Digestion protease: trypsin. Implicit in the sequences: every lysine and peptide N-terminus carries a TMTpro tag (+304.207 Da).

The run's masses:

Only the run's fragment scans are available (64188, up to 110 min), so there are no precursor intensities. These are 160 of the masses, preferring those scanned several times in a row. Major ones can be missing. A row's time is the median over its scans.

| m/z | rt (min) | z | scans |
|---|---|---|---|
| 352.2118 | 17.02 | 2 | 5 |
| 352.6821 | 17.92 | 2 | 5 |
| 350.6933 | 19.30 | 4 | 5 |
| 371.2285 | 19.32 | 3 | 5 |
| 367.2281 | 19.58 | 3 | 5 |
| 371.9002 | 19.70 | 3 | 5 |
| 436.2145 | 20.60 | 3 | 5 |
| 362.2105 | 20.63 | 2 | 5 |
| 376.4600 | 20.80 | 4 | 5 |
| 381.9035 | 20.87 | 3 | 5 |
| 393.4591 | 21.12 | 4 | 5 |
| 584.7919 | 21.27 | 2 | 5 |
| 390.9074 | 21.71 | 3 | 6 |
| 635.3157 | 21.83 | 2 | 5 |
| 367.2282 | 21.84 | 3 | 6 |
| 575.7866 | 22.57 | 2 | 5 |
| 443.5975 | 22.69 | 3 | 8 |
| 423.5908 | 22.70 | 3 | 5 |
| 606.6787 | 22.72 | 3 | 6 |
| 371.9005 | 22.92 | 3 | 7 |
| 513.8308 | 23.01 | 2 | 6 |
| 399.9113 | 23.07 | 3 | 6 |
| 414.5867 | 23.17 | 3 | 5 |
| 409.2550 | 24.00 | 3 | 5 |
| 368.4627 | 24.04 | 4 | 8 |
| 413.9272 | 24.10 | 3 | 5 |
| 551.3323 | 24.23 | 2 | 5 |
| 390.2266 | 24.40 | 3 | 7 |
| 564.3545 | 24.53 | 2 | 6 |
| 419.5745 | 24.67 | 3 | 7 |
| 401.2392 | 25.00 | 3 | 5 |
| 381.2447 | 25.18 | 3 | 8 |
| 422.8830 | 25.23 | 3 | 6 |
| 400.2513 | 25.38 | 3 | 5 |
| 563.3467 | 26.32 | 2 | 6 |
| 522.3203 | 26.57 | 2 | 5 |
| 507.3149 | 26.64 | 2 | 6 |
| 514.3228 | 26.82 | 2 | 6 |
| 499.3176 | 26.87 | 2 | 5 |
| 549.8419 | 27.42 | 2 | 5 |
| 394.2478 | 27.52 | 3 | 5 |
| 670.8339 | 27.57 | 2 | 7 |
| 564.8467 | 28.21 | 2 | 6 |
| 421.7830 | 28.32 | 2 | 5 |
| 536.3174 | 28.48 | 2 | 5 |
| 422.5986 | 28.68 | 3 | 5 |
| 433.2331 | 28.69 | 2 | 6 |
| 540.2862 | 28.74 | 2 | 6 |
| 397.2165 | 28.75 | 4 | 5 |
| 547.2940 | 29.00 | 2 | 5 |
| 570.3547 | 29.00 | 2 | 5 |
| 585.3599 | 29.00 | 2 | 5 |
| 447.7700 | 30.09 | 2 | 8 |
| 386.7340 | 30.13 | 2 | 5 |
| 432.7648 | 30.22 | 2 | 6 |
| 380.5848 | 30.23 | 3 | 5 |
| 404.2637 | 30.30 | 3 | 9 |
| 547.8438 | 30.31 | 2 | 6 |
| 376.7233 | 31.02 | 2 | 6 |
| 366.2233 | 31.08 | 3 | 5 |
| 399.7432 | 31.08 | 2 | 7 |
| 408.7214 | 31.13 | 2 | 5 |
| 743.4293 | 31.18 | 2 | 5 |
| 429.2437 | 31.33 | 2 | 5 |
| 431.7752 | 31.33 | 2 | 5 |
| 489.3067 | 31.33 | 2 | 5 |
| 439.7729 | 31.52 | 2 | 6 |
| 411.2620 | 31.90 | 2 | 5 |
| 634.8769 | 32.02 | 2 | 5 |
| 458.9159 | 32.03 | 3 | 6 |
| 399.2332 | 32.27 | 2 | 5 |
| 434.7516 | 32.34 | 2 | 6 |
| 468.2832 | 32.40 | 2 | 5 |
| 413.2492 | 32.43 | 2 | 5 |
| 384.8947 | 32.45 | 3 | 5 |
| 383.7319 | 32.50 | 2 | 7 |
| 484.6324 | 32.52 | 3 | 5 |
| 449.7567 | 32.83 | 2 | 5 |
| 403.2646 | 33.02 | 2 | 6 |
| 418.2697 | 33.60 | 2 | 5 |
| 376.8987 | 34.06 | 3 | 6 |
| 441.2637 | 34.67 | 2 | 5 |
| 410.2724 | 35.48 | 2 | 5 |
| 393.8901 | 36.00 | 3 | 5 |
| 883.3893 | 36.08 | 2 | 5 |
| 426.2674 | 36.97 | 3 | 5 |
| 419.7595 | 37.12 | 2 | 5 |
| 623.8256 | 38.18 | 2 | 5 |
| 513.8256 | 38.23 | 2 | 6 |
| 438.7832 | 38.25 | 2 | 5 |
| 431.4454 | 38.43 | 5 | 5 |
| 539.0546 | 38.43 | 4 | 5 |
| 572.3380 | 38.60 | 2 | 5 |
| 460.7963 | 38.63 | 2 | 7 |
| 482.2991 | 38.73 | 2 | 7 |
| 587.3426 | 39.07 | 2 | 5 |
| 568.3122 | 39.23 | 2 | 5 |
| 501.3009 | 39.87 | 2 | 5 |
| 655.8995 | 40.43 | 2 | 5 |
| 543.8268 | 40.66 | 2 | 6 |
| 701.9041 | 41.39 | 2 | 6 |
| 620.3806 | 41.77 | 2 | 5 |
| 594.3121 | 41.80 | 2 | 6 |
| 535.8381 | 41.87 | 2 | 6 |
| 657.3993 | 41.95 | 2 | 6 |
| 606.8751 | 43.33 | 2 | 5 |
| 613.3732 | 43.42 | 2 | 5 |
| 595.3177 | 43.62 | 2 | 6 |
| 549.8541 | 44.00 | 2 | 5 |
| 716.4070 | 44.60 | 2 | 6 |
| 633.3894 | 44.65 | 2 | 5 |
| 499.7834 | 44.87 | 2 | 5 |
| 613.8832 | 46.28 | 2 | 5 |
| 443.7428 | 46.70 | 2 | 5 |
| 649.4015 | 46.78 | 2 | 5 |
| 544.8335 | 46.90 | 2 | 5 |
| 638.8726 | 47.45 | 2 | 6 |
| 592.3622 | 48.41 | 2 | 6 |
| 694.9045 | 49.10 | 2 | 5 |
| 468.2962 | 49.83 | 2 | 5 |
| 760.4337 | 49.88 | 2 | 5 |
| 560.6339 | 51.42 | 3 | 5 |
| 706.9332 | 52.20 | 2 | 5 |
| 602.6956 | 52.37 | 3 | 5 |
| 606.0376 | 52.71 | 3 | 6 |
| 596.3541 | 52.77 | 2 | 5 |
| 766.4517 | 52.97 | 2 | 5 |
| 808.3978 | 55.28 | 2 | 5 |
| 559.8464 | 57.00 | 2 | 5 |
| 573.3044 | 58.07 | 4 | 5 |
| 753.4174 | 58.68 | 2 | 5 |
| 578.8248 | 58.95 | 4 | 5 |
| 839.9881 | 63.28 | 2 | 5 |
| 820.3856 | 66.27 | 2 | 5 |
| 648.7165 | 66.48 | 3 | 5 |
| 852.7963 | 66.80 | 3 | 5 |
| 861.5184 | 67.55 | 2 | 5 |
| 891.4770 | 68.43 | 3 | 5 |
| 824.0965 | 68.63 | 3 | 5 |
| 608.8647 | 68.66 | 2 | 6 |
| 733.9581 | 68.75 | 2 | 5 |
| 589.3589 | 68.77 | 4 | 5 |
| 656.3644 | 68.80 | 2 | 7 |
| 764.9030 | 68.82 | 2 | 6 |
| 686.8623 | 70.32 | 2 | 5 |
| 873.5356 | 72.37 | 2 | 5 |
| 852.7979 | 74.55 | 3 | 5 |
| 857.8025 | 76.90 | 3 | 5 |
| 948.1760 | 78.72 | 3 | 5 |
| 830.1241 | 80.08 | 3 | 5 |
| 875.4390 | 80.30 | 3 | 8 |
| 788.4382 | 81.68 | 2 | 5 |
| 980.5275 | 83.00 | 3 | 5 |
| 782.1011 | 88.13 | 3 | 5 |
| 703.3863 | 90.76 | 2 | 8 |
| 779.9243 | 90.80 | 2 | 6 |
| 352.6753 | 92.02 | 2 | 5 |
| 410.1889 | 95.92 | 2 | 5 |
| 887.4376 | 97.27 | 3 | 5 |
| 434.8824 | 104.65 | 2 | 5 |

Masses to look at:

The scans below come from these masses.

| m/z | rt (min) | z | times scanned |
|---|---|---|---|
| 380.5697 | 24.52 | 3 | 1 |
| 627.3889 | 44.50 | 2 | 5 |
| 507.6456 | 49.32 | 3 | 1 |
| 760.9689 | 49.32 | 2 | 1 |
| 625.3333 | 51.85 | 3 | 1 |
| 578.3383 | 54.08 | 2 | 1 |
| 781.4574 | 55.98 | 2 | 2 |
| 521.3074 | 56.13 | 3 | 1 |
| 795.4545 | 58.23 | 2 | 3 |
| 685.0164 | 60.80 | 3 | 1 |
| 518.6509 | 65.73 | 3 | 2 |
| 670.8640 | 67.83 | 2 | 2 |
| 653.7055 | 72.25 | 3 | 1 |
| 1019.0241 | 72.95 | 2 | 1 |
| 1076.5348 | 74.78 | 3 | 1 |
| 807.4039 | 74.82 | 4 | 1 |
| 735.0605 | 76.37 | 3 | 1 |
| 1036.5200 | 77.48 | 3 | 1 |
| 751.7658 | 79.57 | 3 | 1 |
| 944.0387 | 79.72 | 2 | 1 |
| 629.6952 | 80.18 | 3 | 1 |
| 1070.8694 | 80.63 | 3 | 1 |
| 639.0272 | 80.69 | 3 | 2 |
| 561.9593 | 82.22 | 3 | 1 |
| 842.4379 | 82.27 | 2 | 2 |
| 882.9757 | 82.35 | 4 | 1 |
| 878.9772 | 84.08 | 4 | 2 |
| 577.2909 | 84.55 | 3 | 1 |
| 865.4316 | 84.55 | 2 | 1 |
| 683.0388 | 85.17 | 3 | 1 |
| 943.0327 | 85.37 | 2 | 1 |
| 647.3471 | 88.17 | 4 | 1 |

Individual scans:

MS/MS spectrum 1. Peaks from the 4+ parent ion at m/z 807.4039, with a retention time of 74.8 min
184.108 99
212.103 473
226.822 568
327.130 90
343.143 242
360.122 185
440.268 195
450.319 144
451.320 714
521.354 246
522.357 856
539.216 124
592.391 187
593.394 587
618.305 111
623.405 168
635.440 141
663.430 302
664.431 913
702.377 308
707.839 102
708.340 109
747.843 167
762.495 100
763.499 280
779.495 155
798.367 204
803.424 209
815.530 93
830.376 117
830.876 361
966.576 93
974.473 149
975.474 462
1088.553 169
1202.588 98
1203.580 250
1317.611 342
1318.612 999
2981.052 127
Peak labels: 360.122 [DPM(ox) internal], 440.268 [y5 2+], 451.320 [y1], 522.357 [y2], 539.216 [PYYD internal], 618.305 [b7 2+], 635.440 [y3], 747.843 [b10 2+], 798.367 [b11 2+], 815.530 [y5-CH4SO]
Shortlist:
- RYEYGFDSGDTITPYYDPM(ox)IAK (fairly confident)

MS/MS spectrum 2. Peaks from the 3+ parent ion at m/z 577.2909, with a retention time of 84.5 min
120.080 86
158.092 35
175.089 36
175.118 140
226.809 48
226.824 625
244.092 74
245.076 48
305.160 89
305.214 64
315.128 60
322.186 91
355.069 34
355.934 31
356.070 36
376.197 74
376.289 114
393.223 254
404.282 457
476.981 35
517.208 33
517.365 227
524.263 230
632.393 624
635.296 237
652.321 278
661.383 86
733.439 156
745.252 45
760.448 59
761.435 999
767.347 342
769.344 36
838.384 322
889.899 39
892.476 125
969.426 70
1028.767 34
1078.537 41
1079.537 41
Peak labels: 120.080 [F immonium], 158.092 [y1-NH3], 175.118 [y1], 244.092 [DQ internal], 245.076 [DE internal], 305.160 [y2-NH3], 305.214 [tag ion], 315.128 [ADQ internal], 322.186 [y2], 376.197 [y3-NH3], 376.289 [a1], 393.223 [y3], 404.282 [b1], 517.365 [b2], 524.263 [y4], 632.393 [b3], 635.296 [y5-NH3], 652.321 [y5], 733.439 [a4], 761.435 [b4], 767.347 [y6], 838.384 [y7], 892.476 [b5], 969.426 [y8], 1078.537 [b7], 1079.537 [b7 iso1]
Shortlist:
- VLDEMADQMAFR (confident)

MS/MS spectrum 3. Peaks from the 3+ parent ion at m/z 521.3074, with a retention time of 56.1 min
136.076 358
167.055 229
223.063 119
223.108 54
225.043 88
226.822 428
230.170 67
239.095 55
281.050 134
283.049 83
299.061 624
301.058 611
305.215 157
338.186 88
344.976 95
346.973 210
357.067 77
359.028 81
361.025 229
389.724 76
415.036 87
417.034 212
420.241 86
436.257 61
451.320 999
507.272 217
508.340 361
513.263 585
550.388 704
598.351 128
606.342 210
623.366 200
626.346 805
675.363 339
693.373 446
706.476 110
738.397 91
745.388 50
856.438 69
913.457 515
Peak labels: 136.076 [Y immonium], 305.215 [tag ion], 420.241 [b1], 451.320 [y1], 507.272 [b2], 550.388 [y2], 606.342 [b3], 675.363 [b4-H2O], 693.373 [b4], 706.476 [y4], 856.438 [b5], 913.457 [b6]
Shortlist:
- DSVSYGVVK (confident)

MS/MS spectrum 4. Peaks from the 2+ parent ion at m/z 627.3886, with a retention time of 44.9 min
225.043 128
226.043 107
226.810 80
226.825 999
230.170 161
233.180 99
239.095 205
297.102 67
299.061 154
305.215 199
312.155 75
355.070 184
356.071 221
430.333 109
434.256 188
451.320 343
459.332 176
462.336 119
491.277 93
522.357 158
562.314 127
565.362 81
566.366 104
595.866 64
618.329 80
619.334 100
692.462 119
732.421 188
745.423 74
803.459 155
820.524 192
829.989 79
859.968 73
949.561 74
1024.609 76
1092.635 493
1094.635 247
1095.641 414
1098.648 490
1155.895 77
Peak labels: 305.215 [tag ion], 434.256 [b1], 451.320 [y1], 491.277 [b2], 522.357 [y2], 562.314 [b3], 619.334 [b4], 692.462 [y4], 732.421 [b5], 803.459 [b6], 820.524 [y6]
Shortlist:
- EGAGLAK (confident)

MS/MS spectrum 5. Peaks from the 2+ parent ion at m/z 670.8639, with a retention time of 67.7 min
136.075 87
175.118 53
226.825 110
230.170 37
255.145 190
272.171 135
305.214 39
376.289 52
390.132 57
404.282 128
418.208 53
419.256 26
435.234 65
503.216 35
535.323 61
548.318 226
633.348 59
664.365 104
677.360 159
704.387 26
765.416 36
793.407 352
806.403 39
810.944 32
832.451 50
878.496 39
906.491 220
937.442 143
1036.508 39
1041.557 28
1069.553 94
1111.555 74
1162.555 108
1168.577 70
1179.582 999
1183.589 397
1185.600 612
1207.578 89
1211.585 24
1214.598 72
Peak labels: 136.075 [Y immonium], 175.118 [y1], 255.145 [y2-NH3], 272.171 [y2], 305.214 [tag ion], 376.289 [a1], 390.132 [MEE internal], 404.282 [b1], 418.208 [y3-NH3], 435.234 [y3], 503.216 [MEEL internal], 535.323 [b2], 548.318 [y4], 664.365 [b3], 677.360 [y5], 765.416 [a4], 793.407 [b4], 806.403 [y6], 878.496 [a5], 906.491 [b5], 937.442 [y7], 1041.557 [a6], 1069.553 [b6]
Shortlist:
- VMEELYPR (confident)

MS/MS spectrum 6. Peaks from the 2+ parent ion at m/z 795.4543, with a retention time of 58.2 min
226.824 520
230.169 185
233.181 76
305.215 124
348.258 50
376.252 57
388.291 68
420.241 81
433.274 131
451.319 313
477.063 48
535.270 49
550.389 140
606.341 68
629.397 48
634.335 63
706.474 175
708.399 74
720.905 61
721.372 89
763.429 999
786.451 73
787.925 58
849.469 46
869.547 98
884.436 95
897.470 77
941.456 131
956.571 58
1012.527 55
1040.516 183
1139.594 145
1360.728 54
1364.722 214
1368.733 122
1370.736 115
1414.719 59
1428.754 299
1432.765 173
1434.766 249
Compared with scan 3, this peptide measures about 27.99 Da heavier. Recurring here: scan 3's b1, y1, y2 and y4. Shifted by that mass: that scan's b2 to 535.270, b3 to 634.335, b4 to 721.372, b5 to 884.436, b6 to 941.456.
Peak labels: 305.215 [tag ion], 420.241 [b1], 451.319 [y1], 535.270 [b2], 550.389 [y2], 606.341 [a3], 634.335 [b3], 706.474 [y4], 721.372 [b4], 786.451 [prec-H2O 2+], 869.547 [y5], 884.436 [b5], 941.456 [b6], 956.571 [y6], 1012.527 [a7], 1040.516 [b7], 1139.594 [b8]
Shortlist:
- DS(fo)VSYGVVK (fairly confident)

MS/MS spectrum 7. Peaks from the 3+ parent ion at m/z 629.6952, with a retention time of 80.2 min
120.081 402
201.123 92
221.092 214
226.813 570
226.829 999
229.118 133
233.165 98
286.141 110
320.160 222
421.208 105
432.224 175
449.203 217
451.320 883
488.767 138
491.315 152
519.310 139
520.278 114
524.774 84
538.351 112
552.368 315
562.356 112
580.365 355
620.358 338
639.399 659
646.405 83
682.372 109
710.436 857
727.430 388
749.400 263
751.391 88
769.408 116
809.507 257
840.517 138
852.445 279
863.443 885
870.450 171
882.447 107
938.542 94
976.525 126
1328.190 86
Peak labels: 120.081 [F immonium], 451.320 [y1], 491.315 [b2], 562.356 [y2-H2O], 580.365 [y2], 620.358 [b3], 727.430 [y3], 749.400 [b4], 840.517 [y4], 863.443 [b5], 976.525 [b6]
Shortlist:
- SVEENLALFEK (confident)

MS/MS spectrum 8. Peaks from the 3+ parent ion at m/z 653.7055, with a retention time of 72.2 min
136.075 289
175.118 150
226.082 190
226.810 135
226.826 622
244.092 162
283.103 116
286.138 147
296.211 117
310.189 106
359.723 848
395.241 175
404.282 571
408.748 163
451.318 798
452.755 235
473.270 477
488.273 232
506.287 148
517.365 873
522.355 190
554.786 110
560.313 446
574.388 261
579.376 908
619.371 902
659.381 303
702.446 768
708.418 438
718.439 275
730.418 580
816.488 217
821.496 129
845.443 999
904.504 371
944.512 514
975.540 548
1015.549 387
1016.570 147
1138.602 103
Peak labels: 136.075 [Y immonium], 286.138 [VAD internal], 451.318 [y1], 488.273 [b2-H2O], 506.287 [b2], 522.355 [y2], 579.376 [y3], 619.371 [b3], 708.418 [y4], 718.439 [b4], 821.496 [y5], 904.504 [b6], 975.540 [b7], 1138.602 [b8]
Shortlist:
- SNLVADAYLEGAK (confident)

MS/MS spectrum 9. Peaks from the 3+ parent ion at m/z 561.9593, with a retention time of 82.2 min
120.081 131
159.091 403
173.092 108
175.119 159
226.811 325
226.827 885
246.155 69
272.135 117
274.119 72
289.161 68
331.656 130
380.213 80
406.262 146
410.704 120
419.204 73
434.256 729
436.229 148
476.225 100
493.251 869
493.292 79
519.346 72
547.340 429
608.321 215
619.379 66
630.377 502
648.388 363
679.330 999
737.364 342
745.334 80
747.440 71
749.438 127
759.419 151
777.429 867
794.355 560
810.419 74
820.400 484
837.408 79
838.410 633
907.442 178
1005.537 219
Peak labels: 120.081 [F immonium], 159.091 [W immonium], 175.119 [y1], 272.135 [y2-NH3], 289.161 [y2], 331.656 [y5-NH3 2+], 406.262 [a1], 419.204 [y3-NH3], 434.256 [b1], 436.229 [y3], 476.225 [y4-NH3], 493.251 [y4], 519.346 [a2], 547.340 [b2], 630.377 [b3-H2O], 648.388 [b3], 679.330 [y5], 749.438 [a4], 759.419 [b4-H2O], 777.429 [b4], 794.355 [y6], 907.442 [y7], 1005.537 [b6]
Shortlist:
- ELTELDWGFNR (confident)

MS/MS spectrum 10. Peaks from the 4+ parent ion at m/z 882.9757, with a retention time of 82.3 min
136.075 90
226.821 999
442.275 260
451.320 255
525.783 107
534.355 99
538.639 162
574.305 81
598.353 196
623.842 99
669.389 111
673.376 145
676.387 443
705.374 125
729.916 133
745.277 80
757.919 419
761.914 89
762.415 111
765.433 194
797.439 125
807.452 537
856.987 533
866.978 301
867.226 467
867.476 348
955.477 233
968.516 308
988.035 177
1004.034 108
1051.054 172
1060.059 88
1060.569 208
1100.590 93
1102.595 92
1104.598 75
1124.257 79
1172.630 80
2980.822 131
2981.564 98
Peak labels: 136.075 [Y immonium], 442.275 [y4], 525.783 [b6 2+], 574.305 [b7 2+], 623.842 [b8 2+], 705.374 [b9 2+], 761.914 [b10 2+], 762.415 [b10 2+ iso1], 765.433 [y11-NH3 2+], 797.439 [b11 2+], 866.978 [prec-CH4SO 4+], 867.226 [prec-CH4SO 4+ iso1], 867.476 [prec-CH4SO 4+ iso2], 968.516 [y14 2+], 1004.034 [y15 2+], 1060.569 [y16 2+]
Shortlist:
- M(ox)REEIAPVYLAPEYKEVISEDIGPR (fairly confident)

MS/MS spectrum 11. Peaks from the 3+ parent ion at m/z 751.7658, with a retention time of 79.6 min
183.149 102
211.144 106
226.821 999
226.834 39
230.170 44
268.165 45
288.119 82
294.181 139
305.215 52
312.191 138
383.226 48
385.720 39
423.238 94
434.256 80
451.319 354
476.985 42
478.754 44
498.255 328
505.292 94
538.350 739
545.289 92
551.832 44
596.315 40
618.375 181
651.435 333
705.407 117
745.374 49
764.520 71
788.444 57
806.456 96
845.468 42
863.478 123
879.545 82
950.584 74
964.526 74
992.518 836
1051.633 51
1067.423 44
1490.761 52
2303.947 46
Peak labels: 183.149 [PL-CO internal], 211.144 [PL internal], 288.119 [TGE internal], 294.181 [PLT-H2O internal], 305.215 [tag ion], 312.191 [PLT internal], 383.226 [PLTA internal], 434.256 [b1], 451.319 [y1], 498.255 [PLTAD internal], 505.292 [b2], 538.350 [y2], 618.375 [b3], 651.435 [y3], 705.407 [b4], 764.520 [y4], 788.444 [b5-H2O], 806.456 [b5], 845.468 [b6-H2O], 863.478 [b6], 879.545 [y5], 950.584 [y6], 964.526 [a7], 992.518 [b7], 1051.633 [y7]
Shortlist:
- EALSTGEPLTADLISK (confident)

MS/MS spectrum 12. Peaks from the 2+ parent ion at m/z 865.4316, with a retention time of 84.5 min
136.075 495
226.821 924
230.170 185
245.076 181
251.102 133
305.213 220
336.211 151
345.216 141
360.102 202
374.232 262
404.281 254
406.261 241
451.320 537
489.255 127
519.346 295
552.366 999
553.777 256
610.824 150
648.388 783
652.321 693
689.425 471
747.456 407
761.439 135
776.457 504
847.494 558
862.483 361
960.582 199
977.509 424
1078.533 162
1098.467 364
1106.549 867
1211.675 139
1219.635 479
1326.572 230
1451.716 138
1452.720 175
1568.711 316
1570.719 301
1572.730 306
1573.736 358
The same neutral mass as scan 2, in a different charge state and at about the same time. The peaks in common include that scan's b1, b4, b7 and y5.
Peak labels: 305.213 [tag ion], 404.281 [b1], 652.321 [y5], 761.439 [b4], 1078.533 [b7], 1098.467 [y9], 1326.572 [y11]
Shortlist:
- VLDEMADQMAFR (fairly confident)
Apparently also in the isolation window: TIEVDDELYSYIASHTK (3+), giving 451.320 [y1], 519.346 [b2], 552.366 [y2], 648.388 [b3], 689.425 [y3], 747.456 [b4], 776.457 [y4], 847.494 [y5], 862.483 [b5], 960.582 [y6], 977.509 [b6], 1106.549 [b7], 1219.635 [b8]

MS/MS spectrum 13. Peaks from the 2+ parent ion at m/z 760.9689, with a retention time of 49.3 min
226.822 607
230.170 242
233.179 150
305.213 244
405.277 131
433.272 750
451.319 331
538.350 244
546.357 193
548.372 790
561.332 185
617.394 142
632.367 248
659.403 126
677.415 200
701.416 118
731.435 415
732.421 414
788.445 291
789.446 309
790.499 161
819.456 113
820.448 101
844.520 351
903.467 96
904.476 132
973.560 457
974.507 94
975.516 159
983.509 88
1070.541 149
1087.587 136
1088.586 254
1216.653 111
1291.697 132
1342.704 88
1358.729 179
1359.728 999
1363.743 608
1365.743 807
Peak labels: 305.213 [tag ion], 405.277 [a1], 433.272 [b1], 451.319 [y1], 548.372 [y2], 561.332 [b2], 632.367 [b3], 659.403 [y3-H2O], 677.415 [y3], 731.435 [b4], 790.499 [y4], 844.520 [b5], 973.560 [b6]
Shortlist:
- QQAVIEPK (confident)
Apparently also in the isolation window: QLADSYSK (2+), giving 538.350 [y2], 546.357 [b2], 617.394 [b3], 701.416 [y3], 732.421 [b4], 788.445 [y4], 819.456 [b5], 903.467 [y5], 974.507 [y6], 1087.587 [y7]

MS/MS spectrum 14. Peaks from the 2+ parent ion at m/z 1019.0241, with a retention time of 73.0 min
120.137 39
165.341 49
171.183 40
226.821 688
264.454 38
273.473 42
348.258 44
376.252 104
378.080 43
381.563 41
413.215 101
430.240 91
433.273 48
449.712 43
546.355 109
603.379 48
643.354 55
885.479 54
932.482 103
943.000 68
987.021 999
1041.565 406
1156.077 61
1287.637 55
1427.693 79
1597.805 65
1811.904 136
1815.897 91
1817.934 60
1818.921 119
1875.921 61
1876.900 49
Peak labels: 348.258 [a1], 376.252 [b1], 413.215 [y4-NH3], 430.240 [y4], 433.273 [b2], 546.355 [b3], 603.379 [b4], 643.354 [y6], 885.479 [y8], 932.482 [b7-CH4SO], 987.021 [prec-CH4SO 2+], 1041.565 [y10], 1287.637 [y12], 1427.693 [y14-CH4SO], 1597.805 [y16-CH4SO]
Shortlist:
- AGLGM(ox)MDGVLENVPSAR (fairly confident)
- AGLGMM(ox)DGVLENVPSAR (doubtful)
Localization is not certain.

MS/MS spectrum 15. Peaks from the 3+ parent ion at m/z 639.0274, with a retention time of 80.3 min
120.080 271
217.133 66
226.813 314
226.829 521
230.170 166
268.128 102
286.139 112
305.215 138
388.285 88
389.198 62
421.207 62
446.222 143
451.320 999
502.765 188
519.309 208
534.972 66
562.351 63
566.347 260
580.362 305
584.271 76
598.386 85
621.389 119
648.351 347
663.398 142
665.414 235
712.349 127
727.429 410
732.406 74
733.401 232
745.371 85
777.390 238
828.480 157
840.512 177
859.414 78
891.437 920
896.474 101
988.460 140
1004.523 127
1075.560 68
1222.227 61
Against scan 7, the neutral mass is about 28.00 Da heavier. Recurring here: scan 7's y1, y2, y3 and y4. Shifted by that mass: that scan's b2 to 519.309, b3 to 648.351, b4 to 777.390, b5 to 891.437, b6 to 1004.523.
Peak labels: 120.080 [F immonium], 305.215 [tag ion], 451.320 [y1], 519.309 [b2], 562.351 [y2-H2O], 580.362 [y2], 648.351 [b3], 727.429 [y3], 777.390 [b4], 840.512 [y4], 891.437 [b5], 1004.523 [b6], 1075.560 [b7]
Shortlist:
- S(fo)VEENLALFEK (fairly confident)

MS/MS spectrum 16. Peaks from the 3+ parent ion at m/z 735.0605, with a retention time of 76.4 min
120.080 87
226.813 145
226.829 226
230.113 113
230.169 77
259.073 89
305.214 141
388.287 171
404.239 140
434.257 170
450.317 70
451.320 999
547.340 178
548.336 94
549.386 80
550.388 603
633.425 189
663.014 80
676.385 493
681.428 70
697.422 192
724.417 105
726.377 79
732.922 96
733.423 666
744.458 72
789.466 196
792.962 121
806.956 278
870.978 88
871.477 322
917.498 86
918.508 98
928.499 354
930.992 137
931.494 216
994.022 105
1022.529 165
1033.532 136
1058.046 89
Peak labels: no assignments
Shortlist: no peptide assigned
Part of the spectrum fits: EIELEDKFENMGAQM(ox)VK (4+), giving 451.320 [y1], 547.340 [b2], 550.388 [y2], 676.385 [b3], 697.422 [y3], 789.466 [b4], 918.508 [b5], 1033.532 [b6]

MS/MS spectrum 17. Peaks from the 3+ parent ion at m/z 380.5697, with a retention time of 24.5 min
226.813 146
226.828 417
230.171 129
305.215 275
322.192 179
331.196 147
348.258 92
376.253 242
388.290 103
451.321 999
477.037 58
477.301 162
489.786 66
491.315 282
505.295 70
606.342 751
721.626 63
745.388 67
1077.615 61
Peak labels: no assignments
Shortlist: unidentified

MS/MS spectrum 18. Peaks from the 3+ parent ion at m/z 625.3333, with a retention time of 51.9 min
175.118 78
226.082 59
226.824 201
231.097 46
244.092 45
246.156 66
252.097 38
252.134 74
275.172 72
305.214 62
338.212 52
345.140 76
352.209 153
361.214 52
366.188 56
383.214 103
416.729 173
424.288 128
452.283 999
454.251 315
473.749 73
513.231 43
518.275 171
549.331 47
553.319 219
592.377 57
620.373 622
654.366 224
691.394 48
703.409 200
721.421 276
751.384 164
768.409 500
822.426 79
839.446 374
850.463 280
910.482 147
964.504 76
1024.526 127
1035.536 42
Peak labels: 175.118 [y1], 226.082 [EN-H2O internal], 231.097 [TE internal], 244.092 [EN internal], 246.156 [y2], 305.214 [tag ion], 345.140 [TEN internal], 366.188 [y3-NH3], 383.214 [y3], 424.288 [a1], 452.283 [b1], 454.251 [y4], 513.231 [PATEN internal], 549.331 [b2], 553.319 [y5], 592.377 [a3], 620.373 [b3], 654.366 [y6], 703.409 [b4-H2O], 721.421 [b4], 751.384 [y7-NH3], 768.409 [y7], 822.426 [y8-NH3], 839.446 [y8], 850.463 [b5], 910.482 [y9], 964.504 [b6], 1024.526 [y10], 1035.536 [b7]
Shortlist:
- FPATENAANTVAHAR (confident)

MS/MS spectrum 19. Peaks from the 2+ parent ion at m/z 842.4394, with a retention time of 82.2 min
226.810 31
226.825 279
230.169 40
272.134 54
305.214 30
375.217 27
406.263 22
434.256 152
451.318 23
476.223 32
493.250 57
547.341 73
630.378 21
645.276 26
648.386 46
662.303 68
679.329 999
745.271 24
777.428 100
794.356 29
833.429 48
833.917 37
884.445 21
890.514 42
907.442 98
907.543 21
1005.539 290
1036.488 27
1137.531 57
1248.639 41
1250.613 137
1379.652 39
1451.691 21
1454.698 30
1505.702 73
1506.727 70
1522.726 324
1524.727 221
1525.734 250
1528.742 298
Same neutral mass as scan 9, in a different charge state and at about the same time. The peaks in common include that scan's b2, b3, b4, b6, y4, y5, y6 and y7.
Peak labels: 272.134 [y2-NH3], 305.214 [tag ion], 406.263 [a1], 434.256 [b1], 476.223 [y4-NH3], 493.250 [y4], 547.341 [b2], 630.378 [b3-H2O], 648.386 [b3], 662.303 [y5-NH3], 679.329 [y5], 777.428 [b4], 794.356 [y6], 833.429 [prec-H2O 2+], 833.917 [prec-NH3 2+], 890.514 [b5], 907.442 [y7], 1005.539 [b6], 1036.488 [y8], 1137.531 [y9], 1248.639 [b8], 1250.613 [y10]
Shortlist:
- ELTELDWGFNR (confident)

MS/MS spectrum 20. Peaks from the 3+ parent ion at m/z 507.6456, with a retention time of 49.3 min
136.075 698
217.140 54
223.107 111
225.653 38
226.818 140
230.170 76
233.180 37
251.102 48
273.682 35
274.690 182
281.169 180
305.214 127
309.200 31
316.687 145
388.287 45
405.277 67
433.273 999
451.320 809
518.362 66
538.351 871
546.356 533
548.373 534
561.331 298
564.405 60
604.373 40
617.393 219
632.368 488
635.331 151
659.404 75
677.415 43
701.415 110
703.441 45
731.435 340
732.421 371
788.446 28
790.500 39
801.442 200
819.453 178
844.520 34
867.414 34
Same neutral mass as scan 13, in a different charge state and at about the same time. Recurring here: that scan's b2, b3, b4, b5, y1, y2, y3 and y4.
Peak labels: 274.690 [y2 2+], 305.214 [tag ion], 405.277 [a1], 433.273 [b1], 451.320 [y1], 548.373 [y2], 561.331 [b2], 604.373 [a3], 632.368 [b3], 659.404 [y3-H2O], 677.415 [y3], 703.441 [a4], 731.435 [b4], 790.500 [y4], 844.520 [b5]
Shortlist:
- QQAVIEPK (confident)
Apparently also in the isolation window: QLADSYSK (3+), giving 538.351 [y2], 546.356 [b2], 617.393 [b3], 701.415 [y3], 732.421 [b4], 788.446 [y4], 819.453 [b5]

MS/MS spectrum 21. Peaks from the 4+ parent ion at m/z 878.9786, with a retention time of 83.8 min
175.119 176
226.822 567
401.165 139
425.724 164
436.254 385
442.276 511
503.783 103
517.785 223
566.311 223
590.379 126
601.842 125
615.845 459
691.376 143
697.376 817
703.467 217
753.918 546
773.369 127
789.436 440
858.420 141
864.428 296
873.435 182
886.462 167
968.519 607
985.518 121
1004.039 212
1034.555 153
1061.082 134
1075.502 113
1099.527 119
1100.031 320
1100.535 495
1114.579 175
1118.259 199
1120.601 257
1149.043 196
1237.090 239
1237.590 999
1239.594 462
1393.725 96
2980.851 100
Against scan 10, this peptide measures about 15.99 Da lighter. The peaks in common include scan 10's y4, y14 2+ and y15 2+. Shifted by that mass, divided by the ion's charge: that scan's b6 2+ to 517.785, b7 2+ to 566.311, b8 2+ to 615.845, b9 2+ to 697.376, b10 2+ to 753.918.
Peak labels: 175.119 [y1], 425.724 [b4 2+], 436.254 [b1], 442.276 [y4], 517.785 [b6 2+], 566.311 [b7 2+], 615.845 [b8 2+], 697.376 [b9 2+], 753.918 [b10 2+], 789.436 [b11 2+], 886.462 [y8], 968.519 [y14 2+], 1004.039 [y15 2+], 1034.555 [b6], 1114.579 [y10]
Shortlist:
- MREEIAPVYLAPEYKEVISEDIGPR (confident)

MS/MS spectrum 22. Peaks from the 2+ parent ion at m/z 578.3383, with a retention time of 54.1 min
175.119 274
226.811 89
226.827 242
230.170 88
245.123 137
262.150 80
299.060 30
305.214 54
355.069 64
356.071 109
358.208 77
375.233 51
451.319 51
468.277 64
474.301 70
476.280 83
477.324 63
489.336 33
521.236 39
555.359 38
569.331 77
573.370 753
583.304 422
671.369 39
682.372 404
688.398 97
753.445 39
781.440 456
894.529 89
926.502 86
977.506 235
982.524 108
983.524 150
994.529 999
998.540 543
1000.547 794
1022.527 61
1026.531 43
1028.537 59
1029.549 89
Peak labels: 175.119 [y1], 245.123 [y2-NH3], 262.150 [y2], 305.214 [tag ion], 358.208 [y3-NH3], 375.233 [y3], 468.277 [b1], 474.301 [y4], 555.359 [y5-H2O], 569.331 [prec-H2O 2+], 573.370 [y5], 583.304 [b2], 671.369 [y6-NH3], 682.372 [b3], 688.398 [y6], 753.445 [a4], 781.440 [b4], 894.529 [b5]
Shortlist:
- YDVVISR (confident)

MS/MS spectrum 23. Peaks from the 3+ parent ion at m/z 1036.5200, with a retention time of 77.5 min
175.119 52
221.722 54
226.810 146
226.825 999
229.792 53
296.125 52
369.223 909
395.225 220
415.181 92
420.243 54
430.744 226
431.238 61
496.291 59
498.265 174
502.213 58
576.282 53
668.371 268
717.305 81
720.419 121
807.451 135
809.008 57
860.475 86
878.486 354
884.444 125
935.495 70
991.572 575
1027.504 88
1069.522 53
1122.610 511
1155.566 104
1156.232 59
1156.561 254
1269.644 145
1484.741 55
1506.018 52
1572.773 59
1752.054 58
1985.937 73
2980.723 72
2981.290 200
Peak labels: 175.119 [y1], 369.223 [y3], 415.181 [PSET internal], 498.265 [y4], 502.213 [PSETS internal], 668.371 [y6], 720.419 [b4], 807.451 [b5], 860.475 [b6-H2O], 878.486 [b6], 884.444 [y8], 991.572 [b7], 1069.522 [y10], 1122.610 [b8], 1156.561 [y11], 1269.644 [y12], 1484.741 [y14], 1985.937 [y19]
Shortlist:
- NSTLSALMPSETSSQISNATN(deam)GIEPPR (fairly confident)

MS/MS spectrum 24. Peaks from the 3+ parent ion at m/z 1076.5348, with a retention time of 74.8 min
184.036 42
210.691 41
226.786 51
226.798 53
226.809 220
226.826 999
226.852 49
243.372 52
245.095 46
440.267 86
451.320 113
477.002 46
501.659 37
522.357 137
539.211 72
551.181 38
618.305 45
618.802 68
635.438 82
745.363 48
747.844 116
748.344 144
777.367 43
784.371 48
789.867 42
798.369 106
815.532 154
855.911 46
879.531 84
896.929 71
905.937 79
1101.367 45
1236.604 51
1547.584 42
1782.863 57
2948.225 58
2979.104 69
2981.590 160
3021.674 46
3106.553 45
Peak labels: 440.267 [y5 2+], 451.320 [y1], 522.357 [y2], 539.211 [PYYD internal], 618.305 [b7 2+], 618.802 [b7 2+ iso1], 635.438 [y3], 747.844 [b10 2+], 748.344 [b10 2+ iso1], 798.369 [b11 2+], 815.532 [y5-CH4SO], 879.531 [y5], 896.929 [b13-NH3 2+]
Shortlist:
- RYEYGFDSGDTITPYYDPM(ox)IAK selected as M+1 (fairly confident)

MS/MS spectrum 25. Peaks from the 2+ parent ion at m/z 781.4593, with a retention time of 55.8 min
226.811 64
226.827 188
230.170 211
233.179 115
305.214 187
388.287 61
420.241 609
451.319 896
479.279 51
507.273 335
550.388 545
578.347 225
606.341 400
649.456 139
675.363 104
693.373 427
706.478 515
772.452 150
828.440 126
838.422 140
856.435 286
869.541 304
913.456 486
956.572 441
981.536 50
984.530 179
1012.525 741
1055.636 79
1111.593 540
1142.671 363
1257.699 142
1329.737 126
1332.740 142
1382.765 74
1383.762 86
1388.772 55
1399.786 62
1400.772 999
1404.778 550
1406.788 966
The same neutral mass as scan 3, in a different charge state and at about the same time. Shared peaks include scan 3's b2, b3, b4, b5, b6, y1, y2 and y4.
Peak labels: 305.214 [tag ion], 420.241 [b1], 451.319 [y1], 479.279 [a2], 507.273 [b2], 550.388 [y2], 578.347 [a3], 606.341 [b3], 649.456 [y3], 675.363 [b4-H2O], 693.373 [b4], 706.478 [y4], 772.452 [prec-H2O 2+], 828.440 [a5], 838.422 [b5-H2O], 856.435 [b5], 869.541 [y5], 913.456 [b6], 956.572 [y6], 984.530 [a7], 1012.525 [b7], 1055.636 [y7], 1111.593 [b8], 1142.671 [y8]
Shortlist:
- DSVSYGVVK (confident)

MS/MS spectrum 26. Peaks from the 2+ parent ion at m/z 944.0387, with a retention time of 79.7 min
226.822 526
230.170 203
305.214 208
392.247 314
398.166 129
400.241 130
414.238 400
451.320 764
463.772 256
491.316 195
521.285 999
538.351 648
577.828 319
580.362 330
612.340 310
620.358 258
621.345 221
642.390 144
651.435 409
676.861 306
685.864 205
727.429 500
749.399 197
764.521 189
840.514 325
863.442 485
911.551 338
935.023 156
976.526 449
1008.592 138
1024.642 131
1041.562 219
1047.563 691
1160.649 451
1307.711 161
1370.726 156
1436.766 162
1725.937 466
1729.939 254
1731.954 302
The same neutral mass as scan 7, at another charge and at about the same time. Shared peaks include that scan's b3, b4, b5, b6, y1, y2, y3 and y4.
Peak labels: 305.214 [tag ion], 392.247 [b1], 451.320 [y1], 491.316 [b2], 580.362 [y2], 620.358 [b3], 727.429 [y3], 749.399 [b4], 840.514 [y4], 863.442 [b5], 911.551 [y5], 976.526 [b6], 1024.642 [y6], 1047.563 [b7], 1160.649 [b8], 1307.711 [b9], 1436.766 [b10]
Shortlist:
- SVEENLALFEK (confident)
Apparently also in the isolation window: ISHGQVDLSELGPNADELLSK (3+), giving 538.351 [y2], 642.390 [b3], 651.435 [y3], 764.521 [y4], 1008.592 [y6], 1041.562 [b7], 1370.726 [b10]

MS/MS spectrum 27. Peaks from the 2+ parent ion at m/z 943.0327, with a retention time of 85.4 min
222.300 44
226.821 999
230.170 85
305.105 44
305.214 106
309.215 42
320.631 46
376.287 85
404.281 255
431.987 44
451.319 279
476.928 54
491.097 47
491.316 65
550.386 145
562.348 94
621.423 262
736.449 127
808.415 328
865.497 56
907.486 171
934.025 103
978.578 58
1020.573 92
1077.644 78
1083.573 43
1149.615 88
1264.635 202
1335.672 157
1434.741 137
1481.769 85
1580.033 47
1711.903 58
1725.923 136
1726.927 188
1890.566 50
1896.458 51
Peak labels: 305.214 [tag ion], 376.287 [a1], 404.281 [b1], 451.319 [y1], 491.316 [b2], 550.386 [y2], 562.348 [b3], 621.423 [y3], 736.449 [y4], 808.415 [b5], 865.497 [y5], 907.486 [b6], 934.025 [prec-H2O 2+], 978.578 [y6], 1020.573 [b7], 1077.644 [y7], 1149.615 [b8], 1264.635 [b9], 1335.672 [b10], 1434.741 [b11], 1481.769 [y11]
Shortlist:
- VSAMDVLEDAVK (confident)

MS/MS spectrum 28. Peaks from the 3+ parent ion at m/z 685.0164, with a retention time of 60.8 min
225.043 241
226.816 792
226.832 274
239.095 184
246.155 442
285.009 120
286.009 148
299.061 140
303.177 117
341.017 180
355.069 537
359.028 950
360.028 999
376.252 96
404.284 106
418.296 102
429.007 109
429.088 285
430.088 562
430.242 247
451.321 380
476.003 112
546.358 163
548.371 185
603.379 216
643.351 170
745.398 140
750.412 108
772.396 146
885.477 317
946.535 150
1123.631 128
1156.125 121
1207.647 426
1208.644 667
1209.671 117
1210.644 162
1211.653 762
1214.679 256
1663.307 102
Against scan 14, this peptide measures about 15.99 Da heavier. Recurring here: that scan's b1, b3, b4, y4, y6 and y8.
Peak labels: 246.155 [y2], 376.252 [b1], 430.242 [y4], 546.358 [b3], 603.379 [b4], 643.351 [y6], 750.412 [b5], 772.396 [y7], 885.477 [y8]
Shortlist:
- AGLGM(ox)M(ox)DGVLENVPSAR (confident)

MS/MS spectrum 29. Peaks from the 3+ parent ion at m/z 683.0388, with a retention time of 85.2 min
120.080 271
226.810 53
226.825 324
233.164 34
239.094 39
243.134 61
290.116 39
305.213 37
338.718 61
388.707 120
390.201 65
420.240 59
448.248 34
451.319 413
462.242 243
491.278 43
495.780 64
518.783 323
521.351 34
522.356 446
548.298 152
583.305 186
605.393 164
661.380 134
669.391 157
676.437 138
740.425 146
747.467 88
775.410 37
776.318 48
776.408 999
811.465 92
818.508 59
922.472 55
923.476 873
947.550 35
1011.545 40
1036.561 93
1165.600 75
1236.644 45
Peak labels: 120.080 [F immonium], 243.134 [IE internal], 290.116 [AAM(ox) internal], 305.213 [tag ion], 390.201 [FIE internal], 420.240 [b1], 451.319 [y1], 491.278 [b2], 522.356 [y2], 548.298 [b3], 605.393 [y3-CH4SO], 661.380 [b4], 669.391 [y3], 740.425 [y4], 747.467 [y5-CH4SO], 776.408 [b5], 811.465 [y5], 818.508 [y6-CH4SO], 923.476 [b6], 947.550 [y7-CH4SO], 1011.545 [y7], 1036.561 [b7], 1165.600 [b8], 1236.644 [b9]
Shortlist:
- DAGLDFIEAAAM(ox)AK (confident)

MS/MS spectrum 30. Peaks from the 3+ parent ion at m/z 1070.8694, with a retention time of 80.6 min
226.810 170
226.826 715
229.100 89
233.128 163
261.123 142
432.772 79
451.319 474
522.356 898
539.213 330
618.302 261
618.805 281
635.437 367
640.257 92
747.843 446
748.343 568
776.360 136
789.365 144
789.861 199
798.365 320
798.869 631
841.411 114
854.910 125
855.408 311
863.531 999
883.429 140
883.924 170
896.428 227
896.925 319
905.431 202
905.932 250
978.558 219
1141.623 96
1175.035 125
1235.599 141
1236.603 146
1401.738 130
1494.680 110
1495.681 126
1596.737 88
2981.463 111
Compared with scan 1, this peptide measures about 16.00 Da lighter. Recurring here: scan 1's b7 2+, b10 2+, b11 2+, y1, y2 and y3.
Peak labels: 229.100 [PM internal], 233.128 [PY-CO internal], 261.123 [PY internal], 451.319 [y1], 522.356 [y2], 539.213 [PYYD internal], 618.302 [b7 2+], 618.805 [b7 2+ iso1], 635.437 [y3], 747.843 [b10 2+], 748.343 [b10 2+ iso1], 789.365 [b11-H2O 2+], 789.861 [b11-NH3 2+], 798.365 [b11 2+], 854.910 [b12 2+], 863.531 [y5], 896.428 [b13-H2O 2+], 896.925 [b13-NH3 2+], 905.431 [b13 2+], 905.932 [b13 2+ iso1], 978.558 [y6], 1141.623 [y7], 1235.599 [b7], 1236.603 [b7 iso1], 1401.738 [y9], 1494.680 [b10], 1495.681 [b10 iso1]
Shortlist:
- RYEYGFDSGDTITPYYDPMIAK (confident)

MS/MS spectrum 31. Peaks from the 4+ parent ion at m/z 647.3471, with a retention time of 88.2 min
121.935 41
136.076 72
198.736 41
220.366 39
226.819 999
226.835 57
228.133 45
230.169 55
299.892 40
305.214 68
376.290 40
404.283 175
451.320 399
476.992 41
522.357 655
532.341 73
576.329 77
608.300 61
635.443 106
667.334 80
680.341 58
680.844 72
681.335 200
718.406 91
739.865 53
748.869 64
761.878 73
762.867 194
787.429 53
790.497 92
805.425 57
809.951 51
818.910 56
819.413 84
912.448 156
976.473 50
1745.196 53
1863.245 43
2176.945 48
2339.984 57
Peak labels: no assignments
Shortlist: no reliable match

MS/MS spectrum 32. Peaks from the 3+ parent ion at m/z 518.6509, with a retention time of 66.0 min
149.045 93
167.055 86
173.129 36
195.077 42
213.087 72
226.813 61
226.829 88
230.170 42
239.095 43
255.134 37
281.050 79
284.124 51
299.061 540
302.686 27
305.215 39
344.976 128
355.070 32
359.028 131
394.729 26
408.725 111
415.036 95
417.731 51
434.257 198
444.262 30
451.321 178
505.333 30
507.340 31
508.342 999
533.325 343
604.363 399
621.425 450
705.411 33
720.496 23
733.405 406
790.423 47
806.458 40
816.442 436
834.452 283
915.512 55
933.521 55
Peak labels: 305.215 [tag ion], 434.257 [b1], 451.321 [y1], 505.333 [a2], 508.342 [y2], 533.325 [b2], 604.363 [b3], 621.425 [y3], 705.411 [a4], 720.496 [y4], 733.405 [b4], 806.458 [a5], 816.442 [b5-H2O], 834.452 [b5], 915.512 [b6-H2O], 933.521 [b6]
Shortlist:
- EVAETVLGK (confident)

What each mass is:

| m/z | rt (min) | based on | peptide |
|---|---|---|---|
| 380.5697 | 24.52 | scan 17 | unknown |
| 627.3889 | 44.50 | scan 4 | EGAGLAK |
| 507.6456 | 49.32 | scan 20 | QQAVIEPK |
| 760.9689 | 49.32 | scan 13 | QQAVIEPK |
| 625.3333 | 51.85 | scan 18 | FPATENAANTVAHAR |
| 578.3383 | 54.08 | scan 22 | YDVVISR |
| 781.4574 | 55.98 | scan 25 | DSVSYGVVK |
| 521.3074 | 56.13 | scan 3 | DSVSYGVVK |
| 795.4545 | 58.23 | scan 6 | DS(fo)VSYGVVK |
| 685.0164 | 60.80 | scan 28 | AGLGM(ox)M(ox)DGVLENVPSAR |
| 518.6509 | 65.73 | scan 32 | EVAETVLGK |
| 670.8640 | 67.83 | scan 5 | VMEELYPR |
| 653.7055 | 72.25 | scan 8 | SNLVADAYLEGAK |
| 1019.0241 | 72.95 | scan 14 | AGLGM(ox)MDGVLENVPSAR (site uncertain) |
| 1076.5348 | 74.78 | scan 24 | RYEYGFDSGDTITPYYDPM(ox)IAK selected as M+1 |
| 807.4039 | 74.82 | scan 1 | RYEYGFDSGDTITPYYDPM(ox)IAK |
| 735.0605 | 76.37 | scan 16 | unknown |
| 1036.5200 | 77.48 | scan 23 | NSTLSALMPSETSSQISNATN(deam)GIEPPR |
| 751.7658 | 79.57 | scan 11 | EALSTGEPLTADLISK |
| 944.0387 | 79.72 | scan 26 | SVEENLALFEK |
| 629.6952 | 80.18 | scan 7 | SVEENLALFEK |
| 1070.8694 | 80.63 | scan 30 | RYEYGFDSGDTITPYYDPMIAK |
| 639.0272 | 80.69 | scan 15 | S(fo)VEENLALFEK |
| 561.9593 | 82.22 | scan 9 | ELTELDWGFNR |
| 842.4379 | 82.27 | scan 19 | ELTELDWGFNR |
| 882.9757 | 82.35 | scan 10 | M(ox)REEIAPVYLAPEYKEVISEDIGPR |
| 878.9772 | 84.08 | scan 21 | MREEIAPVYLAPEYKEVISEDIGPR |
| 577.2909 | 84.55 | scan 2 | VLDEMADQMAFR |
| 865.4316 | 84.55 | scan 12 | VLDEMADQMAFR |
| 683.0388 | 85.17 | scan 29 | DAGLDFIEAAAM(ox)AK |
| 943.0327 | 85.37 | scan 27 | VSAMDVLEDAVK |
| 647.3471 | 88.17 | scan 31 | unknown |